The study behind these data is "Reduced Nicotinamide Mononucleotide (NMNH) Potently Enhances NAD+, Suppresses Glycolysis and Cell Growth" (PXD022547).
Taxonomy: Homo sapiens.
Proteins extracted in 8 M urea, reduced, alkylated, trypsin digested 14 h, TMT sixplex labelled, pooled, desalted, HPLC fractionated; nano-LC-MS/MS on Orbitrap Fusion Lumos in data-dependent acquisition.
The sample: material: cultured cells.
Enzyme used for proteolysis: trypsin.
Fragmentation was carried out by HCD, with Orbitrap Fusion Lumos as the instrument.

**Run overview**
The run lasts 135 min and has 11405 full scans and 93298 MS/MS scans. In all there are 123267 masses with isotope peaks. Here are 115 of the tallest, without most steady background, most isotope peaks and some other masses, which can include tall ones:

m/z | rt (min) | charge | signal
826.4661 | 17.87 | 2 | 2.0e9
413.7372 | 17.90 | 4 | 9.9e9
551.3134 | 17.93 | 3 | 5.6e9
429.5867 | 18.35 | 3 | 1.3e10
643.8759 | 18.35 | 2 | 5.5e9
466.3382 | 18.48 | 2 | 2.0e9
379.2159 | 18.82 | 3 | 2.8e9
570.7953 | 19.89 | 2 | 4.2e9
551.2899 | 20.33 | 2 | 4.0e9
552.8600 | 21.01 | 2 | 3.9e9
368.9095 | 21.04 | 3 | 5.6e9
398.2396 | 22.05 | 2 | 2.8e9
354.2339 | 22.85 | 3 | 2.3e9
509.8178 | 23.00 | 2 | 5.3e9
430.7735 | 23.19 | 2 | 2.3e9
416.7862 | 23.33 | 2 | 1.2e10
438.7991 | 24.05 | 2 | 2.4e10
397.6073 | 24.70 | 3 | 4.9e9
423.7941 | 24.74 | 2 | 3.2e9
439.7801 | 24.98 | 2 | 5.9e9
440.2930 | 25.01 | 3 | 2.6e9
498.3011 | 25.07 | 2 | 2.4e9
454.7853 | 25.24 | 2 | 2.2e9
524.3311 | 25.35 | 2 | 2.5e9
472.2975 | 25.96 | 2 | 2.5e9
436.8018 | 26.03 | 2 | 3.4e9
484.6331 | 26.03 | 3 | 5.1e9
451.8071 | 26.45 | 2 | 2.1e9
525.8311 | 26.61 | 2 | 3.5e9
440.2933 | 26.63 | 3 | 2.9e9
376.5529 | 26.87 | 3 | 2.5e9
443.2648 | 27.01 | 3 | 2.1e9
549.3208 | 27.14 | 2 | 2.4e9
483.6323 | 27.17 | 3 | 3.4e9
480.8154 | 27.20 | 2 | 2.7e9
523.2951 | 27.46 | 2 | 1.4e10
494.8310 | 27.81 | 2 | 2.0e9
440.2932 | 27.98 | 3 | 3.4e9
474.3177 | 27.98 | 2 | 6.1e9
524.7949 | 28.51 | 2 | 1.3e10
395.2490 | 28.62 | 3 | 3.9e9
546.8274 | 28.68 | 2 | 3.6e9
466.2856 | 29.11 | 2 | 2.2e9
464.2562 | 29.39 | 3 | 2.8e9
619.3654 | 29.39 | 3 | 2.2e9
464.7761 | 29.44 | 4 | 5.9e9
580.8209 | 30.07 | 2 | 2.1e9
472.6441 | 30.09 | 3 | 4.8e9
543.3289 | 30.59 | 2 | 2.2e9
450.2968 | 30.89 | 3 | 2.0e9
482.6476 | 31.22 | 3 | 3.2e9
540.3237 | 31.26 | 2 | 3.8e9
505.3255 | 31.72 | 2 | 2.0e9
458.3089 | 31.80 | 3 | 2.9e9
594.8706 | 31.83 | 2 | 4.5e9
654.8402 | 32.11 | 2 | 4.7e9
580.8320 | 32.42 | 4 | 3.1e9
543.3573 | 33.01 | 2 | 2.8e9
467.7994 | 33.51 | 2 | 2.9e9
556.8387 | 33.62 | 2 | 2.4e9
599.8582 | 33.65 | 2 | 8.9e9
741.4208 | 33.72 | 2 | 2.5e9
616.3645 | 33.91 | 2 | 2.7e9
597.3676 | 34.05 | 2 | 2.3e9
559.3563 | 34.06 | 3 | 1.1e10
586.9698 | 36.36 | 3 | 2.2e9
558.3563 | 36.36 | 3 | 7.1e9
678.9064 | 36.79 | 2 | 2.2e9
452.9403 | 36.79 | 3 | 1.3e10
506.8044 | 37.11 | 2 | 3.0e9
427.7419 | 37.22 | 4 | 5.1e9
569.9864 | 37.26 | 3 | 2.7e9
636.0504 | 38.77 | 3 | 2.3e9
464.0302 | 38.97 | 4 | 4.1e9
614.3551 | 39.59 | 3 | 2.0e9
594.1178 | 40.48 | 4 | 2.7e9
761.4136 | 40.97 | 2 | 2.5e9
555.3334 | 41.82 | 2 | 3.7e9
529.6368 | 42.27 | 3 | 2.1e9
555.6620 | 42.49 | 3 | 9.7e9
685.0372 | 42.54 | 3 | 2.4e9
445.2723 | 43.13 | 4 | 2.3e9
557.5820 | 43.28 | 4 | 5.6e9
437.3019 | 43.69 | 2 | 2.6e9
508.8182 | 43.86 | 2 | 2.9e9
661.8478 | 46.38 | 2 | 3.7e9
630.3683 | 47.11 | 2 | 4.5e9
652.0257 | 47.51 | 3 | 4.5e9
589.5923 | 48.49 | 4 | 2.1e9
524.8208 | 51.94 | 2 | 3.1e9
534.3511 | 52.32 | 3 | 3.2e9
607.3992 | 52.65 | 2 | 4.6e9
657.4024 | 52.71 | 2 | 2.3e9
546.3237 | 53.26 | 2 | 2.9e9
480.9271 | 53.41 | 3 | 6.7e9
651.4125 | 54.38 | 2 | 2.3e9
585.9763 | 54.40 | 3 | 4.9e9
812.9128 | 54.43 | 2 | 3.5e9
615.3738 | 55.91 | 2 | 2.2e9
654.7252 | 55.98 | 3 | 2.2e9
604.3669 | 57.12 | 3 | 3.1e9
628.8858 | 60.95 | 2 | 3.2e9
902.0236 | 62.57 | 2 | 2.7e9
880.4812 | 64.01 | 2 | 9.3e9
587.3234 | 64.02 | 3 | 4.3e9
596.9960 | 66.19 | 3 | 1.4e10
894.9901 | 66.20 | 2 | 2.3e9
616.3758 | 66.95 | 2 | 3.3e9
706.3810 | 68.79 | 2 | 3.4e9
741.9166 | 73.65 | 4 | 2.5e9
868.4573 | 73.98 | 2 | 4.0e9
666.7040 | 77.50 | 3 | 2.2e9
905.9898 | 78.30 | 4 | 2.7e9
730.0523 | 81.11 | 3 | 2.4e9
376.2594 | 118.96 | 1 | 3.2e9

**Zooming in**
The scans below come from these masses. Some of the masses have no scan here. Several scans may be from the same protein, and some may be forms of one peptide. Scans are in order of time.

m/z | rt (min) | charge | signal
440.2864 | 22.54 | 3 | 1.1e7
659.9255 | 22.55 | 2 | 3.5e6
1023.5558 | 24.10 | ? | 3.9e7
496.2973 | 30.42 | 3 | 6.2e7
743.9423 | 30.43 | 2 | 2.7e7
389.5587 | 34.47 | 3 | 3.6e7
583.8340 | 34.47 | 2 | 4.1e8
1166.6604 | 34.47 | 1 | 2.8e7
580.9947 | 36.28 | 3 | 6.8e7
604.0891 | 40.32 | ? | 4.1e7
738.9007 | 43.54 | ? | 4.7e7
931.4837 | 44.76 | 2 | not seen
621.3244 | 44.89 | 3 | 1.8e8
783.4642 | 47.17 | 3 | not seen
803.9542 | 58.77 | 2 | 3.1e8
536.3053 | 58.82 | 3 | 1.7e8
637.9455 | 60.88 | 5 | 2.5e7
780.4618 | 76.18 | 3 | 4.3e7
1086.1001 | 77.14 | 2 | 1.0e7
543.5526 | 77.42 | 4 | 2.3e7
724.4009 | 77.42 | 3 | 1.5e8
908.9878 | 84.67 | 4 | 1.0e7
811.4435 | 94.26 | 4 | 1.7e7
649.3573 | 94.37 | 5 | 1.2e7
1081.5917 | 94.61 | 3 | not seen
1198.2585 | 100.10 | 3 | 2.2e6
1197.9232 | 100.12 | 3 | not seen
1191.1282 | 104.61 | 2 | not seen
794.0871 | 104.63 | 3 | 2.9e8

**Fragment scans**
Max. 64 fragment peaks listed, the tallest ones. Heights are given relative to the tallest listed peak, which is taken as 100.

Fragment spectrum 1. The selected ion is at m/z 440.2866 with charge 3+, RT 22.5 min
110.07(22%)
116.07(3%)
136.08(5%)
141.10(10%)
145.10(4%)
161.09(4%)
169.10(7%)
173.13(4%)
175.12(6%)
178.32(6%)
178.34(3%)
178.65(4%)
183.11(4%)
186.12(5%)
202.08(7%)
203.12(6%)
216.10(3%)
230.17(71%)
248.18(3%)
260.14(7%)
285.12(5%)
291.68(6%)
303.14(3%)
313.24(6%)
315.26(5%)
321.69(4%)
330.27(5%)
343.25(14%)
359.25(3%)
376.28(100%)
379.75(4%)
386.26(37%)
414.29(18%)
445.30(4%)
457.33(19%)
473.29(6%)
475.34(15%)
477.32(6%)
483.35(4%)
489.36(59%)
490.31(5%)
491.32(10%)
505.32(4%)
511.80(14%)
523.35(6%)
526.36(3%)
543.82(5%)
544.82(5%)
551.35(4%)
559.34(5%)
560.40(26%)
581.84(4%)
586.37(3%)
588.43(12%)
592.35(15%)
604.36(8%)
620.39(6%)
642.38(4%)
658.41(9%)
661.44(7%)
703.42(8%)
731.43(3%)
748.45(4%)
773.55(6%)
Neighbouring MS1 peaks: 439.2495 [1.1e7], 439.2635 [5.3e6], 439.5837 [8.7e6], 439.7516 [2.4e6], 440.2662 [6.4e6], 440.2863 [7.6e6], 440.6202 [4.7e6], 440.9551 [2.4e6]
Peak assignments: {"376.28": "y(1)", "230.17": "intact tag", "489.36": "y(2)", "560.40": "y(3)", "457.33": "b(2)", "658.41": "b(4)", "661.44": "y(4)", "559.34": "int. K[TMT6plex]SN", "359.25": "y(1)-NH3", "526.36": "b(3)-H2O"}
Proposed peptide: VK[TMT6plex]SNTAIK[TMT6plex]
Confidence: 99%
Source protein: Eukaryotic translation initiation factor 2D (EIF2D, P41214)

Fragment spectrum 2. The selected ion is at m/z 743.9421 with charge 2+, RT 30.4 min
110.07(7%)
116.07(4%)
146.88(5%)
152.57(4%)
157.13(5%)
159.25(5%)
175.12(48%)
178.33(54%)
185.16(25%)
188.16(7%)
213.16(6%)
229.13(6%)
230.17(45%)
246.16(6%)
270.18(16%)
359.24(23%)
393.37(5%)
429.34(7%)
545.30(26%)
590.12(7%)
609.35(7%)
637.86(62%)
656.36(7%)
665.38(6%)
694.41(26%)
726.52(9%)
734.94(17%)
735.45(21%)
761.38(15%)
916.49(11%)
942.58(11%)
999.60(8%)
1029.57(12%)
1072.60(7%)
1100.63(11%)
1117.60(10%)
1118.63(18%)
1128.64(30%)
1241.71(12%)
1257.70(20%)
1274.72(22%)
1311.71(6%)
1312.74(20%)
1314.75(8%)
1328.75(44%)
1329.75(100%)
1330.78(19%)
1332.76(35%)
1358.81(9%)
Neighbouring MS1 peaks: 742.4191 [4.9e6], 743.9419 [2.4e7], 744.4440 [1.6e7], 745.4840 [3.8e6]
Peak assignments: {"637.86": "y(10)^2", "175.12": "y(1)", "230.17": "intact tag", "1128.64": "b(9)", "694.41": "y(11)^2", "545.30": "y(5)", "185.16": "a(2)", "359.24": "y(3)", "1274.72": "y(10)", "1257.70": "y(10)-NH3", "1118.63": "y(8)", "734.94": "precursor-H2O^2", "270.18": "b(3)", "761.38": "y(7)", "942.58": "b(7)", "1100.63": "y(8)-H2O", "999.60": "b(8)", "609.35": "y(9)^2", "213.16": "b(2)", "246.16": "y(2)", "229.13": "y(2)-NH3"}
Proposed peptide: VIGVK[TMT6plex]SEGEIAR
Confidence: 99%
Source protein: Rab GDP dissociation inhibitor beta (GDI2, P50395)

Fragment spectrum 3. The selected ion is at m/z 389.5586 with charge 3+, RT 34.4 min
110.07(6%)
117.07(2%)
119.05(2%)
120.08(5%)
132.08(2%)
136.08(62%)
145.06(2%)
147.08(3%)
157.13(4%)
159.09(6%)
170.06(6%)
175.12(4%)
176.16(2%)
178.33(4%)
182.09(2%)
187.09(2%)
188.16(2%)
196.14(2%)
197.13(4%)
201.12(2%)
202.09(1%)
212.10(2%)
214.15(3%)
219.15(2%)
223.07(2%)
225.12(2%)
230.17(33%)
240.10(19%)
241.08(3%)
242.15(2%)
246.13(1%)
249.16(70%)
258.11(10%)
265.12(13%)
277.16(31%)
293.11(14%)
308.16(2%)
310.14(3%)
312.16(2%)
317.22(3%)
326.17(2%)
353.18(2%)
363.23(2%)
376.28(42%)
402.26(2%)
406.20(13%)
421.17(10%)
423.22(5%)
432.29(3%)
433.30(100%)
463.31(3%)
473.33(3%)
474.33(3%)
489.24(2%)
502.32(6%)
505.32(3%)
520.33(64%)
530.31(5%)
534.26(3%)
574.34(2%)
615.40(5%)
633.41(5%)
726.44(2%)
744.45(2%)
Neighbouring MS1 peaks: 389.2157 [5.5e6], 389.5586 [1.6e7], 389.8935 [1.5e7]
Peak assignments: {"433.30": "y(2)", "249.16": "a(2)", "520.33": "y(3)", "136.08": "immonium Y", "376.28": "y(1)", "230.17": "intact tag", "277.16": "b(2)", "240.10": "int. EQ-H2O", "293.11": "int. YE", "406.20": "b(3)", "265.12": "int. YE-CO", "258.11": "int. EQ", "421.17": "int. YEQ", "502.32": "y(3)-H2O", "615.40": "y(4)-H2O", "633.41": "y(4)", "534.26": "b(4)", "214.15": "int. QL-CO", "242.15": "int. QL", "117.07": "int. SG-CO", "145.06": "int. SG", "201.12": "int. LS", "744.45": "y(5)-NH3"}
Proposed peptide: LYEQLSGK[TMT6plex]
Confidence: 99%
Source protein: Phosphatidylethanolamine-binding protein 1 (PEBP1, P30086)

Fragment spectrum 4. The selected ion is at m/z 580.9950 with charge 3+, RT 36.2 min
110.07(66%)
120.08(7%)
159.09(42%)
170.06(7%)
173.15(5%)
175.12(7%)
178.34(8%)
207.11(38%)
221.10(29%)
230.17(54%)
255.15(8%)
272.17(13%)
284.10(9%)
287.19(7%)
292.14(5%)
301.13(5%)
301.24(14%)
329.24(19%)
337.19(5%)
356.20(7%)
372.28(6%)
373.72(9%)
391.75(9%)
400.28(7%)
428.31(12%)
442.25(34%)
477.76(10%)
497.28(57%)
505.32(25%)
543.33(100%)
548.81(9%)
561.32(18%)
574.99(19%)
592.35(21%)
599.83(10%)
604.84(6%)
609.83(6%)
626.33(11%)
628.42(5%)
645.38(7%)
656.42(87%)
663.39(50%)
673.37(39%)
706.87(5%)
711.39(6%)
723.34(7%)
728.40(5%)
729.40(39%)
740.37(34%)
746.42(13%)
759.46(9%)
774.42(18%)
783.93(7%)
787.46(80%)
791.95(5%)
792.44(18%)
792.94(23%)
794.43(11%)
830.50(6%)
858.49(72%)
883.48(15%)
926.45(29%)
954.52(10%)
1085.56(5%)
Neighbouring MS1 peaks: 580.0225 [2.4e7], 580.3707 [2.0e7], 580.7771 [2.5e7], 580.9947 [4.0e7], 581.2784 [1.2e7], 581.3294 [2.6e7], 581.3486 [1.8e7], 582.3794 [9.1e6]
Peak assignments: none made
Proposed peptide: unknown

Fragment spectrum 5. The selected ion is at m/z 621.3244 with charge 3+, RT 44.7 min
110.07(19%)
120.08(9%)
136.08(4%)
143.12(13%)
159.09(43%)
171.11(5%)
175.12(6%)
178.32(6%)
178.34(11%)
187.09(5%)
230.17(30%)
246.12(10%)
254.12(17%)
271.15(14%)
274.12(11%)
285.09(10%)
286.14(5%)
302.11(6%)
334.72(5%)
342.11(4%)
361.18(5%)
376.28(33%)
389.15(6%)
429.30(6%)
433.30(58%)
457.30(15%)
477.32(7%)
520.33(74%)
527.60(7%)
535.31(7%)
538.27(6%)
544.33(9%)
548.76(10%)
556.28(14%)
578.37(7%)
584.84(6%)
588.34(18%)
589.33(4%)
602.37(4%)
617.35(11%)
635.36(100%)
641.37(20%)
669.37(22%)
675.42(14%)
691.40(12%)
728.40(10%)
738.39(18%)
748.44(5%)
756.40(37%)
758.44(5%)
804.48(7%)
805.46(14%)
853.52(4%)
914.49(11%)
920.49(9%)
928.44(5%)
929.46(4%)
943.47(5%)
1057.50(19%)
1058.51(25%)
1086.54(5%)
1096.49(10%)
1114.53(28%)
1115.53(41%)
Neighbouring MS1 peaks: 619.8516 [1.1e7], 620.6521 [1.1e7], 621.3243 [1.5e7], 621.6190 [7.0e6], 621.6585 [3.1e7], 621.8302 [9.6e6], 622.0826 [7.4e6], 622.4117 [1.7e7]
Peak assignments: {"635.36": "y(4)", "520.33": "y(3)", "433.30": "y(2)", "159.09": "immonium W", "756.40": "b(7)", "376.28": "y(1)", "230.17": "intact tag", "1114.53": "b(10)", "1058.51": "b(9) 13C", "669.37": "b(6)", "641.37": "a(6)", "1057.50": "b(9)", "738.39": "b(7)-H2O", "254.12": "b(2)-NH3", "805.46": "y(6)", "271.15": "b(2)", "556.28": "b(5)", "143.12": "int. GL-CO", "617.35": "y(4)-H2O", "274.12": "int. SW", "246.12": "int. SW-CO", "728.40": "a(7)", "920.49": "y(7)", "302.11": "int. WD", "389.15": "int. SWD", "538.27": "b(5)-H2O", "171.11": "int. GL", "748.44": "y(5)", "286.14": "int. PTS", "1086.54": "a(10)"}
Proposed peptide: NRPTSISWDGLDSGK[TMT6plex]
Confidence: 99%
Source protein: Phosphatidylethanolamine-binding protein 1 (PEBP1, P30086)

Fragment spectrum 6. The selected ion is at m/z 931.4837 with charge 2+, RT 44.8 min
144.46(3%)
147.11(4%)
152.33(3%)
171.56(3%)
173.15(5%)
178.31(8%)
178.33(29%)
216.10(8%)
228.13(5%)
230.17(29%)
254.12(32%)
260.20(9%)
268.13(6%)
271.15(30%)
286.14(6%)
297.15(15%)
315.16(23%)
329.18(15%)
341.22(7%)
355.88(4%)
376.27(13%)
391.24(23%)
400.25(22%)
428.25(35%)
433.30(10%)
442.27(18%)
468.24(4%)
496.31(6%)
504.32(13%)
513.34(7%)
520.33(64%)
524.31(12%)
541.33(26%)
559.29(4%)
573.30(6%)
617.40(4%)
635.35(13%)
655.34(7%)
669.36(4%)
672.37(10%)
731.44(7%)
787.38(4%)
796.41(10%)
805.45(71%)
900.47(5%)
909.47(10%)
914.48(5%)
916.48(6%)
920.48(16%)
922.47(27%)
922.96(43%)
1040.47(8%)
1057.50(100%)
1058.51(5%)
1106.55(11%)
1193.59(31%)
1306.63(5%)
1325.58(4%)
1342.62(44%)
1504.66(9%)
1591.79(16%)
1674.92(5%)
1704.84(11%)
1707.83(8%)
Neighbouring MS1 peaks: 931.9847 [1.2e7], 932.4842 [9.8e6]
Same neutral mass as scan 5, in a different charge state and at about the same time. Recurring here: that scan's b(6), b(9), y(1), y(2), y(3), y(4), y(6) and y(7).
Peak assignments: {"1057.50": "b(9)", "805.45": "y(6)", "520.33": "y(3)", "1342.62": "b(12)", "922.96": "precursor-NH3^2", "254.12": "b(2)-NH3", "1193.59": "y(9)", "271.15": "b(2)", "230.17": "intact tag", "922.47": "precursor-H2O^2", "1591.79": "y(13)", "920.48": "y(7)", "635.35": "y(4)", "376.27": "y(1)", "1106.55": "y(8)", "796.41": "y(13)^2", "433.30": "y(2)", "1040.47": "b(9)-NH3", "268.13": "int. PTS-H2O", "286.14": "int. PTS", "1325.58": "b(12)-NH3", "669.36": "b(6)"}
Proposed peptide: NRPTSISWDGLDSGK[TMT6plex]
Confidence: 99%
Source protein: Phosphatidylethanolamine-binding protein 1 (PEBP1, P30086)

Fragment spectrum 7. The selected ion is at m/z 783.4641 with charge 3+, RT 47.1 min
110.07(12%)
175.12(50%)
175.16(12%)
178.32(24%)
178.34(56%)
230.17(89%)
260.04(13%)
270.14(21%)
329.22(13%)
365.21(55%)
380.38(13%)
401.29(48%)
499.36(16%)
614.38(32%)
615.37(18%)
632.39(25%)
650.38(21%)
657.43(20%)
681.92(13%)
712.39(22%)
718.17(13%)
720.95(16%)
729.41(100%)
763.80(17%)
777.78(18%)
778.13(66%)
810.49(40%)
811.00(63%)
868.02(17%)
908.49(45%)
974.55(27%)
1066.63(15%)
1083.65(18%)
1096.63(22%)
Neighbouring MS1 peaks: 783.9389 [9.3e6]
Peak assignments: {"729.41": "b(4)", "230.17": "intact tag", "811.00": "b(11)-H2O^2", "365.21": "b(4)^2", "175.12": "y(1)", "401.29": "y(3)", "908.49": "y(8)", "810.49": "y(13)^2", "614.38": "b(3)", "974.55": "b(14)^2", "712.39": "b(4)-NH3", "777.78": "precursor-NH3^3", "1083.65": "b(8)", "868.02": "y(14)^2", "499.36": "b(2)", "720.95": "b(9)^2", "110.07": "immonium H"}
Proposed peptide: [TMT6plex]-LRDN[Deamidated]GLLAK[TMT6plex]PTHGDIIR
Confidence: 90%
Source protein: Ornithine aminotransferase, mitochondrial (OAT, P04181)

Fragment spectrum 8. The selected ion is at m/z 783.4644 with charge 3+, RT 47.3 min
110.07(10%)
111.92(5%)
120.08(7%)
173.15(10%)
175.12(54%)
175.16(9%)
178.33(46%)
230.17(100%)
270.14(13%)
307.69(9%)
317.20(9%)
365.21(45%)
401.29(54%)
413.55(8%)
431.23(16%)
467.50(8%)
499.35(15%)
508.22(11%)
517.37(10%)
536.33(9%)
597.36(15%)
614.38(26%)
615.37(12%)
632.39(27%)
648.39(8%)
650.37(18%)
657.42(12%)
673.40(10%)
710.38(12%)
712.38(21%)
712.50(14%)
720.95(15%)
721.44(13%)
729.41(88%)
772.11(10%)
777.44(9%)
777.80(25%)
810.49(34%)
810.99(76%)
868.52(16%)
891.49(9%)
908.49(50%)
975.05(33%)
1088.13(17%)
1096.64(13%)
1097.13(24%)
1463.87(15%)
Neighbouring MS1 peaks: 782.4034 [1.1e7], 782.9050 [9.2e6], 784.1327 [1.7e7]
Peak assignments: {"230.17": "intact tag", "729.41": "b(4)", "810.99": "b(11)-H2O^2", "175.12": "y(1)", "401.29": "y(3)", "908.49": "y(8)", "365.21": "b(4)^2", "810.49": "y(13)^2", "614.38": "b(3)", "712.38": "b(4)-NH3", "597.36": "b(3)-NH3", "720.95": "b(9)^2", "499.35": "b(2)", "110.07": "immonium H", "307.69": "b(3)^2"}
Proposed peptide: [TMT6plex]-LRDN[Deamidated]GLLAK[TMT6plex]PTHGDIIR
Confidence: 40%
Other contenders: anything else (60%)
Source protein: Ornithine aminotransferase, mitochondrial (OAT, P04181), if the peptide is right

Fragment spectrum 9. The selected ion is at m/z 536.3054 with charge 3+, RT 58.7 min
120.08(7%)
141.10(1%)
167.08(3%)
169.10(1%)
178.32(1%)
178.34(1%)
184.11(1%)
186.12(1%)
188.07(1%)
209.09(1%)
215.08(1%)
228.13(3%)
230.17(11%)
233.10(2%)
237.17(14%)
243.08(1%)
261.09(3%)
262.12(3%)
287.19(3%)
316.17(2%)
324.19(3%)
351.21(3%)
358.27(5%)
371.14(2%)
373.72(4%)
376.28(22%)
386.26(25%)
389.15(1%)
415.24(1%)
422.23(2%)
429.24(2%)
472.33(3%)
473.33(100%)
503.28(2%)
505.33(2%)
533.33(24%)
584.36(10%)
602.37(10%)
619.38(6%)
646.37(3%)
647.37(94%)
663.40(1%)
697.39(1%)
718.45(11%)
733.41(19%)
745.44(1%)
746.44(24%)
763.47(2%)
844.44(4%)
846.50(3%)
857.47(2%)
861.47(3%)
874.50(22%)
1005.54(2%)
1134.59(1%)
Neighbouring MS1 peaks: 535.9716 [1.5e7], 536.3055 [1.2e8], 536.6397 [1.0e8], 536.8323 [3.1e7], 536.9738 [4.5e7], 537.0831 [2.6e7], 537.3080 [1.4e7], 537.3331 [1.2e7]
Peak assignments: {"473.33": "y(2)", "647.37": "b(4)", "386.26": "b(2)", "533.33": "b(3)", "746.44": "b(5)", "376.28": "y(1)", "874.50": "b(6)", "733.41": "y(4)", "237.17": "y(2)^2", "230.17": "intact tag", "718.45": "a(5)", "602.37": "y(3)", "584.36": "y(3)-H2O", "120.08": "immonium F", "619.38": "a(4)", "358.27": "a(2)", "844.44": "y(5)-NH3", "846.50": "a(6)", "262.12": "int. FN", "228.13": "int. VQ", "287.19": "b(1)", "861.47": "y(5)", "261.09": "int. ME", "505.33": "a(3)", "233.10": "int. ME-CO", "1005.54": "b(7)", "422.23": "y(5)-H2O^2", "371.14": "int. QME-H2O", "857.47": "b(6)-NH3", "243.08": "int. ME-H2O", "389.15": "int. QME", "1134.59": "b(8)"}
Proposed peptide: [TMT6plex]-GVFNVQMEPK[TMT6plex]
Confidence: 99%
Source protein: Eukaryotic translation initiation factor 2 subunit 1 (EIF2S1, P05198)

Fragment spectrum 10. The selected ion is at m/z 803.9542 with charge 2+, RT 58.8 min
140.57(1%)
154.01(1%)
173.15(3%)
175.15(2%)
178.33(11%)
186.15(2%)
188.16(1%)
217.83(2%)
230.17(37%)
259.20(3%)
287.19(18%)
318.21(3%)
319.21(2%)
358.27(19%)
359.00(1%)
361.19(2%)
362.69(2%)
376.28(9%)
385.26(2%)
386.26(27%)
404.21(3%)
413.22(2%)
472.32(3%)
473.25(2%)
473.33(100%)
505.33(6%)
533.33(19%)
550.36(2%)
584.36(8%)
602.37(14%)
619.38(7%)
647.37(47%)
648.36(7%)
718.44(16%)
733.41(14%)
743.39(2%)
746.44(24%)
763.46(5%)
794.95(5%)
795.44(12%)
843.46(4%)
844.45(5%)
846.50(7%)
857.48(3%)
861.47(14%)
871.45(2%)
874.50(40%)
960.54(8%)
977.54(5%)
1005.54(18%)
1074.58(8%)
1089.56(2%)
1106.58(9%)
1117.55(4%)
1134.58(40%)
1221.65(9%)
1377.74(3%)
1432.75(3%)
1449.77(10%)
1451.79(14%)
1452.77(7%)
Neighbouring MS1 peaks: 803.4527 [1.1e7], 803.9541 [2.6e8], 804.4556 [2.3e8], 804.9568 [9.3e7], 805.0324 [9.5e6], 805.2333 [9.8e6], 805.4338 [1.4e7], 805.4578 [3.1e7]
Same neutral mass as scan 9, at another charge and at about the same time. The peaks in common include that scan's b(6), b(7), b(8), y(1), y(2), y(3), y(4) and y(5).
Peak assignments: {"473.33": "y(2)", "647.37": "b(4)", "874.50": "b(6)", "1134.58": "b(8)", "230.17": "intact tag", "386.26": "b(2)", "746.44": "b(5)", "358.27": "a(2)", "533.33": "b(3)", "1005.54": "b(7)", "287.19": "b(1)", "718.44": "a(5)", "861.47": "y(5)", "733.41": "y(4)", "602.37": "y(3)", "795.44": "precursor-NH3^2", "1221.65": "y(8)", "376.28": "y(1)", "1106.58": "a(8)", "584.36": "y(3)-H2O", "1074.58": "y(7)", "960.54": "y(6)", "619.38": "a(4)", "846.50": "a(6)", "505.33": "a(3)", "844.45": "y(5)-NH3", "977.54": "a(7)", "794.95": "precursor-H2O^2", "843.46": "y(5)-H2O", "1117.55": "b(8)-NH3", "259.20": "a(1)", "857.48": "b(6)-NH3", "361.19": "int. VFN"}
Proposed peptide: [TMT6plex]-GVFNVQMEPK[TMT6plex]
Confidence: 99%
Source protein: Eukaryotic translation initiation factor 2 subunit 1 (EIF2S1, P05198)

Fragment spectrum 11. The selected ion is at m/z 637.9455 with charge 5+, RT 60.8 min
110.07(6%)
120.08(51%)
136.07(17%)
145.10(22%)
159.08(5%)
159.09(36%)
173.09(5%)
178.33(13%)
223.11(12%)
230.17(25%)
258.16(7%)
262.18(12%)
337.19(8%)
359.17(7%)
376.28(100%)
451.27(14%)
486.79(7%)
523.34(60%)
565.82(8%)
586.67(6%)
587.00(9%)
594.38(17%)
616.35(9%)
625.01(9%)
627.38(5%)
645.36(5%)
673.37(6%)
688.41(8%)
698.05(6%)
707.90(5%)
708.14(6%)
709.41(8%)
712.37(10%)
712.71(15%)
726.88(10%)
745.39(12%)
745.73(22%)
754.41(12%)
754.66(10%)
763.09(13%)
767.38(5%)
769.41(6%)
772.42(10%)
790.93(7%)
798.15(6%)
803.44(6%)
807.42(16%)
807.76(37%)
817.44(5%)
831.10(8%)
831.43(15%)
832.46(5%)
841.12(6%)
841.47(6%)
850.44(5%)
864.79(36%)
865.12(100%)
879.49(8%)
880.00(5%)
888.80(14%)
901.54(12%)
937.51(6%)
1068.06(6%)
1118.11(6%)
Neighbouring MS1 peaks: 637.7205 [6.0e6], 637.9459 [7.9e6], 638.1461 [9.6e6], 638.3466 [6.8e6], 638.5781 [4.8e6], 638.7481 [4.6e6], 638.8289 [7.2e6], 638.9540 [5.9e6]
Peak assignments: {"865.12": "b(18)^3 13C", "376.28": "y(1)", "523.34": "y(2)", "120.08": "immonium F", "159.09": "immonium W", "864.79": "b(18)^3", "230.17": "intact tag", "145.10": "a(2)", "594.38": "y(3)", "136.07": "immonium Y", "262.18": "y(2)^2", "709.41": "y(4)", "359.17": "b(3)", "173.09": "b(2)"}
Proposed peptide: TAWVFDDK[TMT6plex]YK[TMT6plex]RPGYGAYDAFK[TMT6plex]
Confidence: 85%
Other contenders: anything else (15%)
Source protein: Eukaryotic translation initiation factor 2 subunit 1 (EIF2S1, P05198)

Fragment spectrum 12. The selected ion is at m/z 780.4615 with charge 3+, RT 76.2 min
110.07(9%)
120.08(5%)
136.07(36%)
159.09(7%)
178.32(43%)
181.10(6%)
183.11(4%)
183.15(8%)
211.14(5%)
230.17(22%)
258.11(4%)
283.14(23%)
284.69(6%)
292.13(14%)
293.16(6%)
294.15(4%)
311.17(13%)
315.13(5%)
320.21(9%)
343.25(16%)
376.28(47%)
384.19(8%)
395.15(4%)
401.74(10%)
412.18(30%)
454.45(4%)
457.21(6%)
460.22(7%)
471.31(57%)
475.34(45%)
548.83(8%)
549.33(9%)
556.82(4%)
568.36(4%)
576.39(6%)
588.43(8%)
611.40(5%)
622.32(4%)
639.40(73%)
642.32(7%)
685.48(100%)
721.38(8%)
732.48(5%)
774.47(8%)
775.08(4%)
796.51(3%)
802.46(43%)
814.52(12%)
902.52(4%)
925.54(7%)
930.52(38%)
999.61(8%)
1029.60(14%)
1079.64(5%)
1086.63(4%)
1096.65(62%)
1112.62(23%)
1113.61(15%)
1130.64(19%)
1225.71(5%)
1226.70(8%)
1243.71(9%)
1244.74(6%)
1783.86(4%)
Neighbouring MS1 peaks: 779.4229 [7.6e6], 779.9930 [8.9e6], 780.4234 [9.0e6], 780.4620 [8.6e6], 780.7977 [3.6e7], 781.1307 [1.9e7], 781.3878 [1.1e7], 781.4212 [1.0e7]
Peak assignments: {"685.48": "y(4)", "639.40": "b(4)", "1096.65": "y(8)", "471.31": "b(2)", "376.28": "y(1)", "475.34": "y(2)", "802.46": "b(5)", "930.52": "b(6)", "136.07": "immonium Y", "412.18": "int. PGQE", "1112.62": "b(8)-H2O", "283.14": "int. PGQ", "230.17": "intact tag", "1130.64": "b(8)", "343.25": "b(1)", "1113.61": "b(8)-NH3", "292.13": "int. YQ", "1029.60": "b(7)", "814.52": "y(5)", "549.33": "y(8)^2 13C", "1243.71": "b(9)", "548.83": "y(8)^2", "774.47": "precursor-H2O^3", "999.61": "y(7)", "183.15": "int. LP-CO", "1226.70": "b(9)-NH3", "588.43": "y(3)", "460.22": "int. QPAY", "315.13": "int. GQE", "211.14": "int. LP", "1225.71": "b(9)-H2O", "611.40": "a(4)", "1079.64": "y(8)-NH3", "258.11": "int. QE", "622.32": "int. PGQEPI", "568.36": "b(3)", "796.51": "y(5)-H2O"}
Proposed peptide: [TMT6plex]-LQPAYQVTLPGQEPIVK[TMT6plex]
Confidence: 99%
Source protein: Eukaryotic translation initiation factor 2D (EIF2D, P41214)

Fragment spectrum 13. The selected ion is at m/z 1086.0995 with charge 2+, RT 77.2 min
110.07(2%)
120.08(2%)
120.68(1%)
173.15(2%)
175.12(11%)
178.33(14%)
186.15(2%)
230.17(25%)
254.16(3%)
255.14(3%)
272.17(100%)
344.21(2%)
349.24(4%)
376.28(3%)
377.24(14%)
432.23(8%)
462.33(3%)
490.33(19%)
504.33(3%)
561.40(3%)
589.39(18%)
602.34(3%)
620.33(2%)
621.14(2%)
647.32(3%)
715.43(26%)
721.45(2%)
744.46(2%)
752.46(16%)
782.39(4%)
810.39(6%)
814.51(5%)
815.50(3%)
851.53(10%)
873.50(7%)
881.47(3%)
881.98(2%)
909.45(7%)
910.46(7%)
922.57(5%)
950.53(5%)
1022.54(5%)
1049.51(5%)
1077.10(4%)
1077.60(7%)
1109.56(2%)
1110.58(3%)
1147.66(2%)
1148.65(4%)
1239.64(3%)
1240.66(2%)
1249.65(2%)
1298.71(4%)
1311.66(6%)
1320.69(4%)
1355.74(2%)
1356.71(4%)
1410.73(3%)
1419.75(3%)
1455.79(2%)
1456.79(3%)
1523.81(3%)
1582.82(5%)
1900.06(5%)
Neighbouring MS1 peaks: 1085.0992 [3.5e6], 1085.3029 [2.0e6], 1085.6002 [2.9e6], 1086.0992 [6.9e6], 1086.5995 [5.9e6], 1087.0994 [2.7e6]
Peak assignments: {"272.17": "y(2)", "230.17": "intact tag", "490.33": "b(2)", "589.39": "b(3)", "752.46": "b(4)", "377.24": "b(1)", "175.12": "y(1)", "851.53": "b(5)", "873.50": "y(5)", "1077.60": "precursor-NH3^2", "950.53": "b(12)^2", "1900.06": "b(12)", "1582.82": "y(11)", "922.57": "b(6)", "1077.10": "precursor-H2O^2", "349.24": "a(1)", "1320.69": "y(9)", "1298.71": "b(9)", "561.40": "a(3)", "255.14": "y(2)-NH3", "254.16": "y(2)-H2O", "602.34": "int. DEK[TMT6plex]", "462.33": "a(2)", "1419.75": "y(10)", "1410.73": "b(10)-NH3", "1249.65": "y(8)", "744.46": "y(4)", "120.08": "immonium F"}
Proposed peptide: [TMT6plex]-FLVYVANFDEK[TMT6plex]DPR
Confidence: 99%
Source protein: Rab GDP dissociation inhibitor beta (GDI2, P50395)
Likely co-fragmented peptide: [TMT6plex]-SDQSYVISFVVPNQK[TMT6plex], charge 2, m/z 1085.10; its peaks: y(1) 376.28, b(2) 432.23, b(4) 647.32, y(4) 715.43, b(5) 810.39, y(5) 814.51, b(6) 909.45, b(7) 1022.54

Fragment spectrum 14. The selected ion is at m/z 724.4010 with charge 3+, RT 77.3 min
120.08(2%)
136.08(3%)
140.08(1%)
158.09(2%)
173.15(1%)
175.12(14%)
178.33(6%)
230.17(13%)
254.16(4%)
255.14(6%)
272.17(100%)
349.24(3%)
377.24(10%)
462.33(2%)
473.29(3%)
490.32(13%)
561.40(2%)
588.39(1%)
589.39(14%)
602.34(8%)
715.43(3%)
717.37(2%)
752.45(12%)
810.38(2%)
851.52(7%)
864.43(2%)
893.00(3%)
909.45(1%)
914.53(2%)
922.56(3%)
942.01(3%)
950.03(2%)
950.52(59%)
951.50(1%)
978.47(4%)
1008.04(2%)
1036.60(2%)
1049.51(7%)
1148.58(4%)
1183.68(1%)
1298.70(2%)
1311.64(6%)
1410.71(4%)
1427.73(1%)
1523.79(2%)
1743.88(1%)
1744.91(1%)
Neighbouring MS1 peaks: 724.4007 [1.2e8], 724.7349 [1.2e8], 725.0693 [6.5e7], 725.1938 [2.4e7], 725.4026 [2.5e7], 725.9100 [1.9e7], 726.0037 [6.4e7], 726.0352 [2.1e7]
The same neutral mass as scan 13, at another charge and at about the same time. Recurring here: scan 13's b(3), b(4), b(5), b(6), b(9), b(12)^2, y(1) and y(2).
Peak assignments: {"272.17": "y(2)", "950.52": "b(12)^2", "589.39": "b(3)", "175.12": "y(1)", "490.32": "b(2)", "230.17": "intact tag", "752.45": "b(4)", "377.24": "b(1)", "602.34": "int. DEK[TMT6plex]", "851.52": "b(5)", "255.14": "y(2)-NH3", "254.16": "y(2)-H2O", "1410.71": "b(10)-NH3", "922.56": "b(6)", "942.01": "b(12)-NH3^2", "349.24": "a(1)", "893.00": "b(11)^2", "136.08": "immonium Y", "473.29": "int. K[TMT6plex]D", "120.08": "immonium F", "1298.70": "b(9)", "462.33": "a(2)", "1036.60": "b(7)", "561.40": "a(3)", "158.09": "y(1)-NH3", "1427.73": "b(10)", "1183.68": "b(8)"}
Proposed peptide: [TMT6plex]-FLVYVANFDEK[TMT6plex]DPR
Confidence: 99%
Source protein: Rab GDP dissociation inhibitor beta (GDI2, P50395)

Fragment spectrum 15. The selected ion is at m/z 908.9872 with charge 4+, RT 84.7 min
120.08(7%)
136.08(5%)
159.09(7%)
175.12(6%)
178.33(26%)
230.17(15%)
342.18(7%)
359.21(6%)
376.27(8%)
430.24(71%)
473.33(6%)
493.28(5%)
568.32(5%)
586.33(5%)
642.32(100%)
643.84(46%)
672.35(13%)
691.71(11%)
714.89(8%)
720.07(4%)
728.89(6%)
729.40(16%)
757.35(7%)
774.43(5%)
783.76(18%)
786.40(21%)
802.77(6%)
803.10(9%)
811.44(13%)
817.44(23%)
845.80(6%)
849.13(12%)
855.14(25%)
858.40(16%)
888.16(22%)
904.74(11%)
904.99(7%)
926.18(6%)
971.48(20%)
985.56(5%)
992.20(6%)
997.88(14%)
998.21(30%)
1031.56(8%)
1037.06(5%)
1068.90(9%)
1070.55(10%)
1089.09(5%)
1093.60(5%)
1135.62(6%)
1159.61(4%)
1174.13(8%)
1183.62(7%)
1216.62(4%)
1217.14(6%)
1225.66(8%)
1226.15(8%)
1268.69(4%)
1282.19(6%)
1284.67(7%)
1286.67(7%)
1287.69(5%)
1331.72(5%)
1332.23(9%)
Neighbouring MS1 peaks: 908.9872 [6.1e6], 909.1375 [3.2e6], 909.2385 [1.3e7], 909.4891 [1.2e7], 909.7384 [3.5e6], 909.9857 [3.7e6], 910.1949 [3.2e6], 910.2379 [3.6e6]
Peak assignments: {"642.32": "y(6)", "430.24": "y(4)", "643.84": "b(9)^2", "998.21": "b(23)^3 13C", "855.14": "b(19)^3", "817.44": "b(18)^3", "888.16": "b(20)^3", "786.40": "b(12)^2", "971.48": "y(9)", "783.76": "b(17)^3", "858.40": "y(8)", "729.40": "b(16)^3", "230.17": "intact tag", "997.88": "b(23)^3", "672.35": "b(10)^2", "904.74": "precursor-NH3^4", "691.71": "b(15)^3", "1070.55": "y(10)", "1332.23": "b(20)^2 13C", "1031.56": "y(17)^2", "1174.13": "y(20)^2", "1225.66": "b(18)^2", "757.35": "y(7)", "1286.67": "b(9)", "159.09": "immonium W", "904.99": "precursor-NH3^4 13C", "342.18": "y(3)-NH3", "1183.62": "y(11)", "1284.67": "y(12)", "175.12": "y(1)", "728.89": "b(11)^2", "359.21": "y(3)", "1217.14": "b(18)-NH3^2", "1282.19": "b(19)^2", "586.33": "b(8)^2", "1093.60": "b(16)^2", "493.28": "b(7)^2", "985.56": "b(7)", "1331.72": "b(20)^2", "136.08": "immonium Y", "1037.06": "b(15)^2", "1089.09": "y(18)^2"}
Proposed peptide: [TMT6plex]-NRPTSISWDGLDSGK[TMT6plex]LYTLVLTDPDAPSR
Confidence: 99%
Source protein: Phosphatidylethanolamine-binding protein 1 (PEBP1, P30086)

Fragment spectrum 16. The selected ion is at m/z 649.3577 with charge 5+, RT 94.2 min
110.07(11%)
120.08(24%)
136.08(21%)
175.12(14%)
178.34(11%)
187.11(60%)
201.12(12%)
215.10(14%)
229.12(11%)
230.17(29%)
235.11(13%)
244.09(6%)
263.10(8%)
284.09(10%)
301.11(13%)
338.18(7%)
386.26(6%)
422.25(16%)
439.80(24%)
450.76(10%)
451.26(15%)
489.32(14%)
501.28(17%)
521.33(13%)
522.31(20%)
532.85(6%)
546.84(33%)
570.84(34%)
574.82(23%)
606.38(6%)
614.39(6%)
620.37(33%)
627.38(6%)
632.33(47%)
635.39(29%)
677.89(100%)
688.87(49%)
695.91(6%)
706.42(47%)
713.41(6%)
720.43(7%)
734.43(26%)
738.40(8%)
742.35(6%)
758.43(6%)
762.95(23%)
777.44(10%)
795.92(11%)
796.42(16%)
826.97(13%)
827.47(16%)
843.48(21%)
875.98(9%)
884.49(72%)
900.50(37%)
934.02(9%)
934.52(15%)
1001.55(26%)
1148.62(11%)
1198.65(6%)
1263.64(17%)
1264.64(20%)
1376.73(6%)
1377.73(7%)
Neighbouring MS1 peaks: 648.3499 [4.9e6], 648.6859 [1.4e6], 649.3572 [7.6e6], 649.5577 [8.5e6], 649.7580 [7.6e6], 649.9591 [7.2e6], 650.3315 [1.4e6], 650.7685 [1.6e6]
Peak assignments: {"677.89": "b(7)^2", "884.49": "b(11)^2", "187.11": "a(2)", "688.87": "y(12)^2", "632.33": "y(11)^2", "706.42": "y(6)", "900.50": "y(8)", "620.37": "b(6)^2", "546.84": "b(5)^2", "230.17": "intact tag", "635.39": "y(5)", "1001.55": "y(9)", "734.43": "b(8)^2", "120.08": "immonium F", "574.82": "y(10)^2", "762.95": "b(9)^2", "843.48": "y(7)", "136.08": "immonium Y", "522.31": "y(4)", "1264.64": "y(11) 13C", "501.28": "y(9)^2", "1263.64": "y(11)", "422.25": "y(7)^2", "796.42": "y(14)^2 13C", "827.47": "b(10)^2 13C", "934.52": "b(12)^2 13C", "451.26": "y(3)", "175.12": "y(1)", "215.10": "b(2)", "235.11": "int. FD-CO", "301.11": "int. GQD", "521.33": "int. YK[TMT6plex]", "826.97": "b(10)^2", "201.12": "int. DL-CO", "110.07": "immonium H", "795.92": "y(14)^2", "229.12": "int. DL", "1148.62": "y(10)", "450.76": "y(8)^2", "934.02": "b(12)^2", "875.98": "b(11)-NH3^2", "738.40": "y(13)^2", "263.10": "int. FD", "338.18": "y(2)", "1377.73": "y(12) 13C", "1376.73": "y(12)", "244.09": "int. QD"}
Proposed peptide: DVYK[TMT6plex]K[TMT6plex]FDLGQDVIDFTGHALALYR
Confidence: 99%
Source protein: Rab GDP dissociation inhibitor beta (GDI2, P50395)

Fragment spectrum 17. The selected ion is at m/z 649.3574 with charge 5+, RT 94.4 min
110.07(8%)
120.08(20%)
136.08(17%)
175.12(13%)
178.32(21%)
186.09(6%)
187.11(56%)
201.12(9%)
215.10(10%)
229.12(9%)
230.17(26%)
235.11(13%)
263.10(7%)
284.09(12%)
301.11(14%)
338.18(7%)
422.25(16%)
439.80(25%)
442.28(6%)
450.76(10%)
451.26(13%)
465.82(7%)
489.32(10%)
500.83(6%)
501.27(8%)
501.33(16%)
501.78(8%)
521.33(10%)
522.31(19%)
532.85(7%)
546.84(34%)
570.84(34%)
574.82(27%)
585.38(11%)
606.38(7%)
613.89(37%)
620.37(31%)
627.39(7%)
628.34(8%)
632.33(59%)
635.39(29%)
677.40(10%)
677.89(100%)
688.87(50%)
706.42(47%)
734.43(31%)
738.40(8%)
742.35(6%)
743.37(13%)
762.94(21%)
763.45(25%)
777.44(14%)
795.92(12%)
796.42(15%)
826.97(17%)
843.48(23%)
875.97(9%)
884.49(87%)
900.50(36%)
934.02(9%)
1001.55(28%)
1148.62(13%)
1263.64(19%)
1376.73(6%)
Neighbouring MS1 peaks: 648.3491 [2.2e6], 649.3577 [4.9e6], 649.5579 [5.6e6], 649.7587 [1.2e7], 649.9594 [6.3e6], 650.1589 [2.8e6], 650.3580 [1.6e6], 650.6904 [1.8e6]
The same precursor as scan 16 and at about the same time. Shared peaks include that scan's y(10), y(10)^2, y(11), y(11)^2, y(12), y(12)^2, y(13)^2 and y(14)^2.
Peak assignments: {"677.89": "b(7)^2", "884.49": "b(11)^2", "632.33": "y(11)^2", "187.11": "a(2)", "688.87": "y(12)^2", "706.42": "y(6)", "900.50": "y(8)", "546.84": "b(5)^2", "734.43": "b(8)^2", "620.37": "b(6)^2", "635.39": "y(5)", "1001.55": "y(9)", "574.82": "y(10)^2", "230.17": "intact tag", "763.45": "b(9)^2 13C", "843.48": "y(7)", "762.94": "b(9)^2", "120.08": "immonium F", "522.31": "y(4)", "1263.64": "y(11)", "136.08": "immonium Y", "826.97": "b(10)^2", "422.25": "y(7)^2", "796.42": "y(14)^2 13C", "301.11": "int. GQD", "451.26": "y(3)", "175.12": "y(1)", "1148.62": "y(10)", "235.11": "int. FD-CO", "795.92": "y(14)^2", "215.10": "b(2)", "521.33": "int. YK[TMT6plex]", "450.76": "y(8)^2", "201.12": "int. DL-CO", "934.02": "b(12)^2", "229.12": "int. DL", "875.97": "b(11)-NH3^2", "738.40": "y(13)^2", "110.07": "immonium H", "338.18": "y(2)", "263.10": "int. FD", "186.09": "int. GQ", "1376.73": "y(12)"}
Proposed peptide: DVYK[TMT6plex]K[TMT6plex]FDLGQDVIDFTGHALALYR
Confidence: 99%
Source protein: Rab GDP dissociation inhibitor beta (GDI2, P50395)

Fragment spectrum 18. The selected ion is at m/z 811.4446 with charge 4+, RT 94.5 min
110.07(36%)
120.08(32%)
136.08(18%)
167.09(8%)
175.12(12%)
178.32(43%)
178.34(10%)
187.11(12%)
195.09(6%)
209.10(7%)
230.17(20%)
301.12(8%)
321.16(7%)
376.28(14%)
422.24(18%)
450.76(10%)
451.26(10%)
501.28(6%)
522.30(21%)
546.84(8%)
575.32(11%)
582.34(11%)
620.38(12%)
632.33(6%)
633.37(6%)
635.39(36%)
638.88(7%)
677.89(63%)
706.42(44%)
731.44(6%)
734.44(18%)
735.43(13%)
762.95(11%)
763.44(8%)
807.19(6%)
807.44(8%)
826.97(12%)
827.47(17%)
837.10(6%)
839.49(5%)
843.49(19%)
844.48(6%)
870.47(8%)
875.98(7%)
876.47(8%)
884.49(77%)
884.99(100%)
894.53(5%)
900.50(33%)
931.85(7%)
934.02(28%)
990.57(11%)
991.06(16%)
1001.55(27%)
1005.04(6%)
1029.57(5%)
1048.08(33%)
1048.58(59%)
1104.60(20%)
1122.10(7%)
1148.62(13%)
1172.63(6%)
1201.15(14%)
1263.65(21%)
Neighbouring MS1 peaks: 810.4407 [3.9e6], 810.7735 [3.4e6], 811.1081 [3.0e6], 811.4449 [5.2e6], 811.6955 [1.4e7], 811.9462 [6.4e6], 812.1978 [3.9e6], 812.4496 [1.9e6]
The same neutral mass as scan 17, at another charge and at about the same time. Recurring here: scan 17's y(7), y(7)^2, y(8), y(8)^2, y(9), y(10), y(11) and y(11)^2.
Peak assignments: {"884.99": "b(11)^2 13C", "884.49": "b(11)^2", "677.89": "b(7)^2", "1048.58": "b(14)^2 13C", "706.42": "y(6)", "635.39": "y(5)", "110.07": "immonium H", "1048.08": "b(14)^2", "900.50": "y(8)", "120.08": "immonium F", "934.02": "b(12)^2", "1001.55": "y(9)", "522.30": "y(4)", "1263.65": "y(11)", "230.17": "intact tag", "843.49": "y(7)", "136.08": "immonium Y", "422.24": "y(7)^2", "734.44": "b(8)^2", "827.47": "b(10)^2 13C", "991.06": "b(13)^2 13C", "1148.62": "y(10)", "735.43": "b(4)", "187.11": "a(2)", "620.38": "b(6)^2", "175.12": "y(1)", "826.97": "b(10)^2", "762.95": "b(9)^2", "990.57": "b(13)^2", "451.26": "y(8)^2 13C", "450.76": "y(8)^2", "807.44": "precursor-NH3^4 13C", "546.84": "b(5)^2", "167.09": "int. GH-CO", "301.12": "int. GQD", "209.10": "int. HA", "321.16": "y(2)-NH3", "875.98": "b(11)-NH3^2", "807.19": "precursor-NH3^4", "501.28": "y(9)^2", "632.33": "y(11)^2", "195.09": "int. GH"}
Proposed peptide: DVYK[TMT6plex]K[TMT6plex]FDLGQDVIDFTGHALALYR
Confidence: 99%
Source protein: Rab GDP dissociation inhibitor beta (GDI2, P50395)

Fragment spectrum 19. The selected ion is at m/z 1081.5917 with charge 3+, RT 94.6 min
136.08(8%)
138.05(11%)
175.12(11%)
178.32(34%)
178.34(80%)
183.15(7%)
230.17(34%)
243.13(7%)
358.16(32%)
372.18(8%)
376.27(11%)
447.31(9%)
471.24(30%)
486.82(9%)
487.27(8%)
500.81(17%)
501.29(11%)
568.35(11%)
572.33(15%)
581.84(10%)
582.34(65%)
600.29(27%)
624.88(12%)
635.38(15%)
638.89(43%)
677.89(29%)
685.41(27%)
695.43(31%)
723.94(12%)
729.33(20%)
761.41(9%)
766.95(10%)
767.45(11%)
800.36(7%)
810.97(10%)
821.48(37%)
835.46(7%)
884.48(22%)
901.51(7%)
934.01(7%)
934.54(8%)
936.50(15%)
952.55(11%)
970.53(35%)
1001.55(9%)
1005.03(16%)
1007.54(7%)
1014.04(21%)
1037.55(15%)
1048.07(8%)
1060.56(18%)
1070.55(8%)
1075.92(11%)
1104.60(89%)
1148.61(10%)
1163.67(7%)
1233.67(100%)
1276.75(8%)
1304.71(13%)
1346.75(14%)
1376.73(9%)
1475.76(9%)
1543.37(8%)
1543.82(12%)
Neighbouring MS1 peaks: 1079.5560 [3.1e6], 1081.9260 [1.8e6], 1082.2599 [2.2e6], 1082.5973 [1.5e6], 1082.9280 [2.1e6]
The same neutral mass as scan 16, in a different charge state and at about the same time. Recurring here: that scan's b(11)^2, b(12)^2, y(1), y(5), y(9), y(9)^2, y(10) and y(12).
Peak assignments: {"230.17": "intact tag", "677.89": "b(7)^2", "884.48": "b(11)^2", "635.38": "y(5)", "936.50": "y(17)-NH3^2", "1304.71": "b(19)^2", "175.12": "y(1)", "1075.92": "precursor-NH3^3", "501.29": "y(9)^2", "1148.61": "y(10)", "1001.55": "y(9)", "1376.73": "y(12)", "1048.07": "b(14)^2", "136.08": "immonium Y", "934.01": "b(12)^2"}
Proposed peptide: DVYK[TMT6plex]K[TMT6plex]FDLGQDVIDFTGHALALYR
Confidence: 75%
Other contenders: anything else (25%)
Source protein: Rab GDP dissociation inhibitor beta (GDI2, P50395), if the peptide is right

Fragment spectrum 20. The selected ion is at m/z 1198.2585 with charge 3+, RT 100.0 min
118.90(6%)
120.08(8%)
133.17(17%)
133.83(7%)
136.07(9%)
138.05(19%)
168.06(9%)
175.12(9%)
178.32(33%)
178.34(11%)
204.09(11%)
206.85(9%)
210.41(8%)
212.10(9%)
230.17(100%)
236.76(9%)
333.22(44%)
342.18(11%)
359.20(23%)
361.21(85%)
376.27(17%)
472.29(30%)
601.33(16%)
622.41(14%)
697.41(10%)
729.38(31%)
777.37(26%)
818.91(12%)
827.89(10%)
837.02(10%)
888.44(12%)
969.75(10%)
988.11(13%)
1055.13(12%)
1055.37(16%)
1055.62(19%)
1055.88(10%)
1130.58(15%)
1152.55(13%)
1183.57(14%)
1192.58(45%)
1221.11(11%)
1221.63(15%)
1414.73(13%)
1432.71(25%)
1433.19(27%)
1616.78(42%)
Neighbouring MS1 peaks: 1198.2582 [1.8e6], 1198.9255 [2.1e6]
Peak assignments: {"230.17": "intact tag", "361.21": "b(1)", "333.22": "a(1)", "729.38": "b(5)", "472.29": "y(4)", "359.20": "y(3)", "601.33": "y(5)", "1152.55": "b(8)", "1414.73": "y(12)", "888.44": "y(8)", "342.18": "y(3)-NH3", "175.12": "y(1)", "120.08": "immonium F"}
Proposed peptide: [TMT6plex]-MPVGDFFEERDTPEGLQWVQLSAEEIPSR via the M+1 peak
Confidence: 90%
Source protein: Bromodomain adjacent to zinc finger domain protein 2A (BAZ2A, Q9UIF9)

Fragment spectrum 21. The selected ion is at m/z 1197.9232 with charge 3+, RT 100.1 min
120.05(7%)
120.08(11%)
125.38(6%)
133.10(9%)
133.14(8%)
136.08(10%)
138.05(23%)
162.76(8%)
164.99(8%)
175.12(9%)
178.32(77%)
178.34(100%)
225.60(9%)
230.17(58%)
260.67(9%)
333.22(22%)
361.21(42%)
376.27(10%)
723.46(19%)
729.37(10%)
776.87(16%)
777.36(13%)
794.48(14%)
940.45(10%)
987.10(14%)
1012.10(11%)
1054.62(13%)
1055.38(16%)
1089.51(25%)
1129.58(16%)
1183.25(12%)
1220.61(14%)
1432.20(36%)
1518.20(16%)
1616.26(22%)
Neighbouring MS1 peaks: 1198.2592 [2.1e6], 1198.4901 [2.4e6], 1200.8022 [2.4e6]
Peak assignments: {"230.17": "intact tag", "361.21": "b(1)", "1432.20": "y(24)^2", "1089.51": "b(17)^2", "333.22": "a(1)", "1616.26": "y(28)^2", "776.87": "b(11)^2", "1518.20": "y(26)^2", "1129.58": "y(10)", "1220.61": "y(21)^2", "120.08": "immonium F", "729.37": "b(5)", "940.45": "b(14)^2", "175.12": "y(1)"}
Proposed peptide: [TMT6plex]-MPVGDFFEERDTPEGLQWVQLSAEEIPSR
Confidence: 90%
Source protein: Bromodomain adjacent to zinc finger domain protein 2A (BAZ2A, Q9UIF9)

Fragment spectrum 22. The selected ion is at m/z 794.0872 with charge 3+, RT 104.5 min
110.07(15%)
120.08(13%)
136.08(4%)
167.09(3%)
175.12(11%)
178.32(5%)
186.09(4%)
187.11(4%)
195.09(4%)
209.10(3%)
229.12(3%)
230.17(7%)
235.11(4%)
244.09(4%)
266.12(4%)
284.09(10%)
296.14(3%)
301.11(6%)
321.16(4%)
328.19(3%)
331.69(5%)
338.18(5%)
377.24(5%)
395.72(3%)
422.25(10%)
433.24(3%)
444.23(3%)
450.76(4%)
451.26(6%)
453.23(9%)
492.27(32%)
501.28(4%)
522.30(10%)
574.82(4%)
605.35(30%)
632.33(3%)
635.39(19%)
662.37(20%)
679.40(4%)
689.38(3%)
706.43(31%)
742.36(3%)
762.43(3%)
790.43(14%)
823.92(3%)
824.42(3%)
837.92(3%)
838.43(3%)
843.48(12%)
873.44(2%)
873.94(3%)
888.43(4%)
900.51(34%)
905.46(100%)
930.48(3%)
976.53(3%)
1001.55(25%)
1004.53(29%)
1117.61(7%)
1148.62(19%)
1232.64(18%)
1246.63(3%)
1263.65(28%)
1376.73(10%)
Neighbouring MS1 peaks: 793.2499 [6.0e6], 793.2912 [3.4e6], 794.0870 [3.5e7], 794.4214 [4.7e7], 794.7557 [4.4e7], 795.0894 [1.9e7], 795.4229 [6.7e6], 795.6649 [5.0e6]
Against scan 18, the neutral mass is about 862.51 Da lighter. Recurring here: scan 18's y(7)^2, y(8), y(8)^2, y(9), y(9)^2, y(10), y(11) and y(11)^2.
Peak assignments: {"905.46": "b(6)", "900.51": "y(8)", "492.27": "b(2)", "706.43": "y(6)", "605.35": "b(3)", "1004.53": "b(7)", "1263.65": "y(11)", "1001.55": "y(9)", "662.37": "b(4)", "1148.62": "y(10)", "635.39": "y(5)", "1232.64": "b(9)", "110.07": "immonium H", "790.43": "b(5)", "120.08": "immonium F", "843.48": "y(7)", "175.12": "y(1)", "522.30": "y(4)", "1376.73": "y(12)", "422.25": "y(7)^2", "230.17": "intact tag", "1117.61": "b(8)", "451.26": "y(3)", "301.11": "int. GQD", "377.24": "b(1)", "338.18": "y(2)", "195.09": "int. GH", "244.09": "int. QD", "266.12": "int. GHA", "450.76": "y(8)^2", "574.82": "y(10)^2", "321.16": "y(2)-NH3", "186.09": "int. GQ", "501.28": "y(9)^2", "136.08": "immonium Y", "888.43": "b(6)-NH3", "838.43": "b(13)^2 13C", "209.10": "int. HA", "167.09": "int. GH-CO", "632.33": "y(11)^2", "976.53": "a(7)", "762.43": "a(5)", "873.94": "b(14)^2 13C", "229.12": "int. DL", "837.92": "b(13)^2", "1246.63": "y(11)-NH3", "296.14": "int. TGH", "328.19": "int. DVI", "873.44": "b(14)^2"}
Proposed peptide: [TMT6plex]-FDLGQDVIDFTGHALALYR
Confidence: 99%
Source protein: Rab GDP dissociation inhibitor beta (GDI2, P50395) (or a close relative)

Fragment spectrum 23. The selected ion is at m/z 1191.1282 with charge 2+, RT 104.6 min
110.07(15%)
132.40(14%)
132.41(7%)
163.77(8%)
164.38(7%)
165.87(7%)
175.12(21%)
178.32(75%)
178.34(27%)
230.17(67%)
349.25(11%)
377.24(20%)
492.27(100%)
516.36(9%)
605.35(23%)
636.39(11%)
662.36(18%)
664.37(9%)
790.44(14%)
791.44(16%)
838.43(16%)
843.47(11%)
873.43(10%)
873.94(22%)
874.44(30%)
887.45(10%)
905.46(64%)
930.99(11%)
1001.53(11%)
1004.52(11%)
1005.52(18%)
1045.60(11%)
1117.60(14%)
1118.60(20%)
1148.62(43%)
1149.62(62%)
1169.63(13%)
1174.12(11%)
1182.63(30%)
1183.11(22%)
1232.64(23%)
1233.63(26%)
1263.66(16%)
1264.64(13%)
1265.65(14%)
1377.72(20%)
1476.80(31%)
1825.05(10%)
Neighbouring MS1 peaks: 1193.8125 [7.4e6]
Peak assignments: {"492.27": "b(2)", "230.17": "intact tag", "905.46": "b(6)", "1149.62": "y(10) 13C", "1148.62": "y(10)", "1232.64": "b(9)", "605.35": "b(3)", "175.12": "y(1)", "1118.60": "b(8) 13C", "377.24": "b(1)", "1005.52": "b(7) 13C", "662.36": "b(4)", "791.44": "b(5) 13C", "1263.66": "y(11)", "110.07": "immonium H", "790.44": "b(5)", "1117.60": "b(8)", "843.47": "y(7)", "349.25": "a(1)", "1004.52": "b(7)", "873.43": "b(14)^2", "887.45": "b(6)-H2O"}
Proposed peptide: [TMT6plex]-FDLGQDVIDFTGHALALYR via the M+1 peak
Confidence: 99%
Source protein: Rab GDP dissociation inhibitor beta (GDI2, P50395) (or a close relative)

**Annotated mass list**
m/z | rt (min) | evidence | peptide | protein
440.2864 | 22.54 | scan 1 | VK[TMT6plex]SNTAIK[TMT6plex] | EIF2D
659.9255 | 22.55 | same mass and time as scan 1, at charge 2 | VK[TMT6plex]SNTAIK[TMT6plex] | EIF2D
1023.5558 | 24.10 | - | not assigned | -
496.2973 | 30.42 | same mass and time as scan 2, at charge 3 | VIGVK[TMT6plex]SEGEIAR | GDI2
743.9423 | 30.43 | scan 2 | VIGVK[TMT6plex]SEGEIAR | GDI2
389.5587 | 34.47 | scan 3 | LYEQLSGK[TMT6plex] | PEBP1
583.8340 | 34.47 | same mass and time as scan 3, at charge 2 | LYEQLSGK[TMT6plex] | PEBP1
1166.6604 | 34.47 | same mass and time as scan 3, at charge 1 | LYEQLSGK[TMT6plex] | PEBP1
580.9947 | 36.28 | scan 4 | not assigned | -
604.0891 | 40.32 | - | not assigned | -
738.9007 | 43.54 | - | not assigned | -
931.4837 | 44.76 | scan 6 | NRPTSISWDGLDSGK[TMT6plex] | PEBP1
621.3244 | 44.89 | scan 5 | NRPTSISWDGLDSGK[TMT6plex] | PEBP1
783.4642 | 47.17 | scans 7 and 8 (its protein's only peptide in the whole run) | [TMT6plex]-LRDN[Deamidated]GLLAK[TMT6plex]PTHGDIIR | OAT (rests on one peptide)
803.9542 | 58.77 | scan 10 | [TMT6plex]-GVFNVQMEPK[TMT6plex] | EIF2S1
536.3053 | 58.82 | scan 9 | [TMT6plex]-GVFNVQMEPK[TMT6plex] | EIF2S1
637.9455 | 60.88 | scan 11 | TAWVFDDK[TMT6plex]YK[TMT6plex]RPGYGAYDAFK[TMT6plex] | EIF2S1
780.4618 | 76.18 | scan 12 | [TMT6plex]-LQPAYQVTLPGQEPIVK[TMT6plex] | EIF2D
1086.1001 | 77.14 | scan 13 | [TMT6plex]-FLVYVANFDEK[TMT6plex]DPR | GDI2
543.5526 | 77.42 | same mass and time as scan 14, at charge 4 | [TMT6plex]-FLVYVANFDEK[TMT6plex]DPR | GDI2
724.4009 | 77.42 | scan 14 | [TMT6plex]-FLVYVANFDEK[TMT6plex]DPR | GDI2
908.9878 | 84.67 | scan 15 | [TMT6plex]-NRPTSISWDGLDSGK[TMT6plex]LYTLVLTDPDAPSR | PEBP1
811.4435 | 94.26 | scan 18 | DVYK[TMT6plex]K[TMT6plex]FDLGQDVIDFTGHALALYR | GDI2
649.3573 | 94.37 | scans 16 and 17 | DVYK[TMT6plex]K[TMT6plex]FDLGQDVIDFTGHALALYR | GDI2
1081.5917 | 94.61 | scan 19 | DVYK[TMT6plex]K[TMT6plex]FDLGQDVIDFTGHALALYR (uncertain) | GDI2, if the peptide is right
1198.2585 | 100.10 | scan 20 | [TMT6plex]-MPVGDFFEERDTPEGLQWVQLSAEEIPSR via the M+1 peak | BAZ2A
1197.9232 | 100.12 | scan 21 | [TMT6plex]-MPVGDFFEERDTPEGLQWVQLSAEEIPSR | BAZ2A
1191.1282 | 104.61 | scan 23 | [TMT6plex]-FDLGQDVIDFTGHALALYR via the M+1 peak | GDI2 (or a close relative)
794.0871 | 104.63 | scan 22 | [TMT6plex]-FDLGQDVIDFTGHALALYR | GDI2 (or a close relative)

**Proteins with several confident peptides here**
- Scans 1 and 12: 2 peptides of Eukaryotic translation initiation factor 2D (EIF2D, P41214). These scans cover residues 8-15 and 468-484 of its 584 residues.
- Scans 2, 13, 14, 16, 17, 18, 22 and 23: 4 peptides of Rab GDP dissociation inhibitor beta (GDI2, P50395). These scans cover residues 143-156, 170-193 and 265-276 of its 445 residues. 1 of the peptides could also come from a close relative. Scan 19 may belong here too.
- Scans 3, 5, 6 and 15: 3 peptides of Phosphatidylethanolamine-binding protein 1 (PEBP1, P30086). These scans cover residues 48-76 and 180-187 of its 187 residues.
- Scans 9, 10 and 11: 2 peptides of Eukaryotic translation initiation factor 2 subunit 1 (EIF2S1, P05198). These scans cover residues 134-154 and 267-276 of its 315 residues.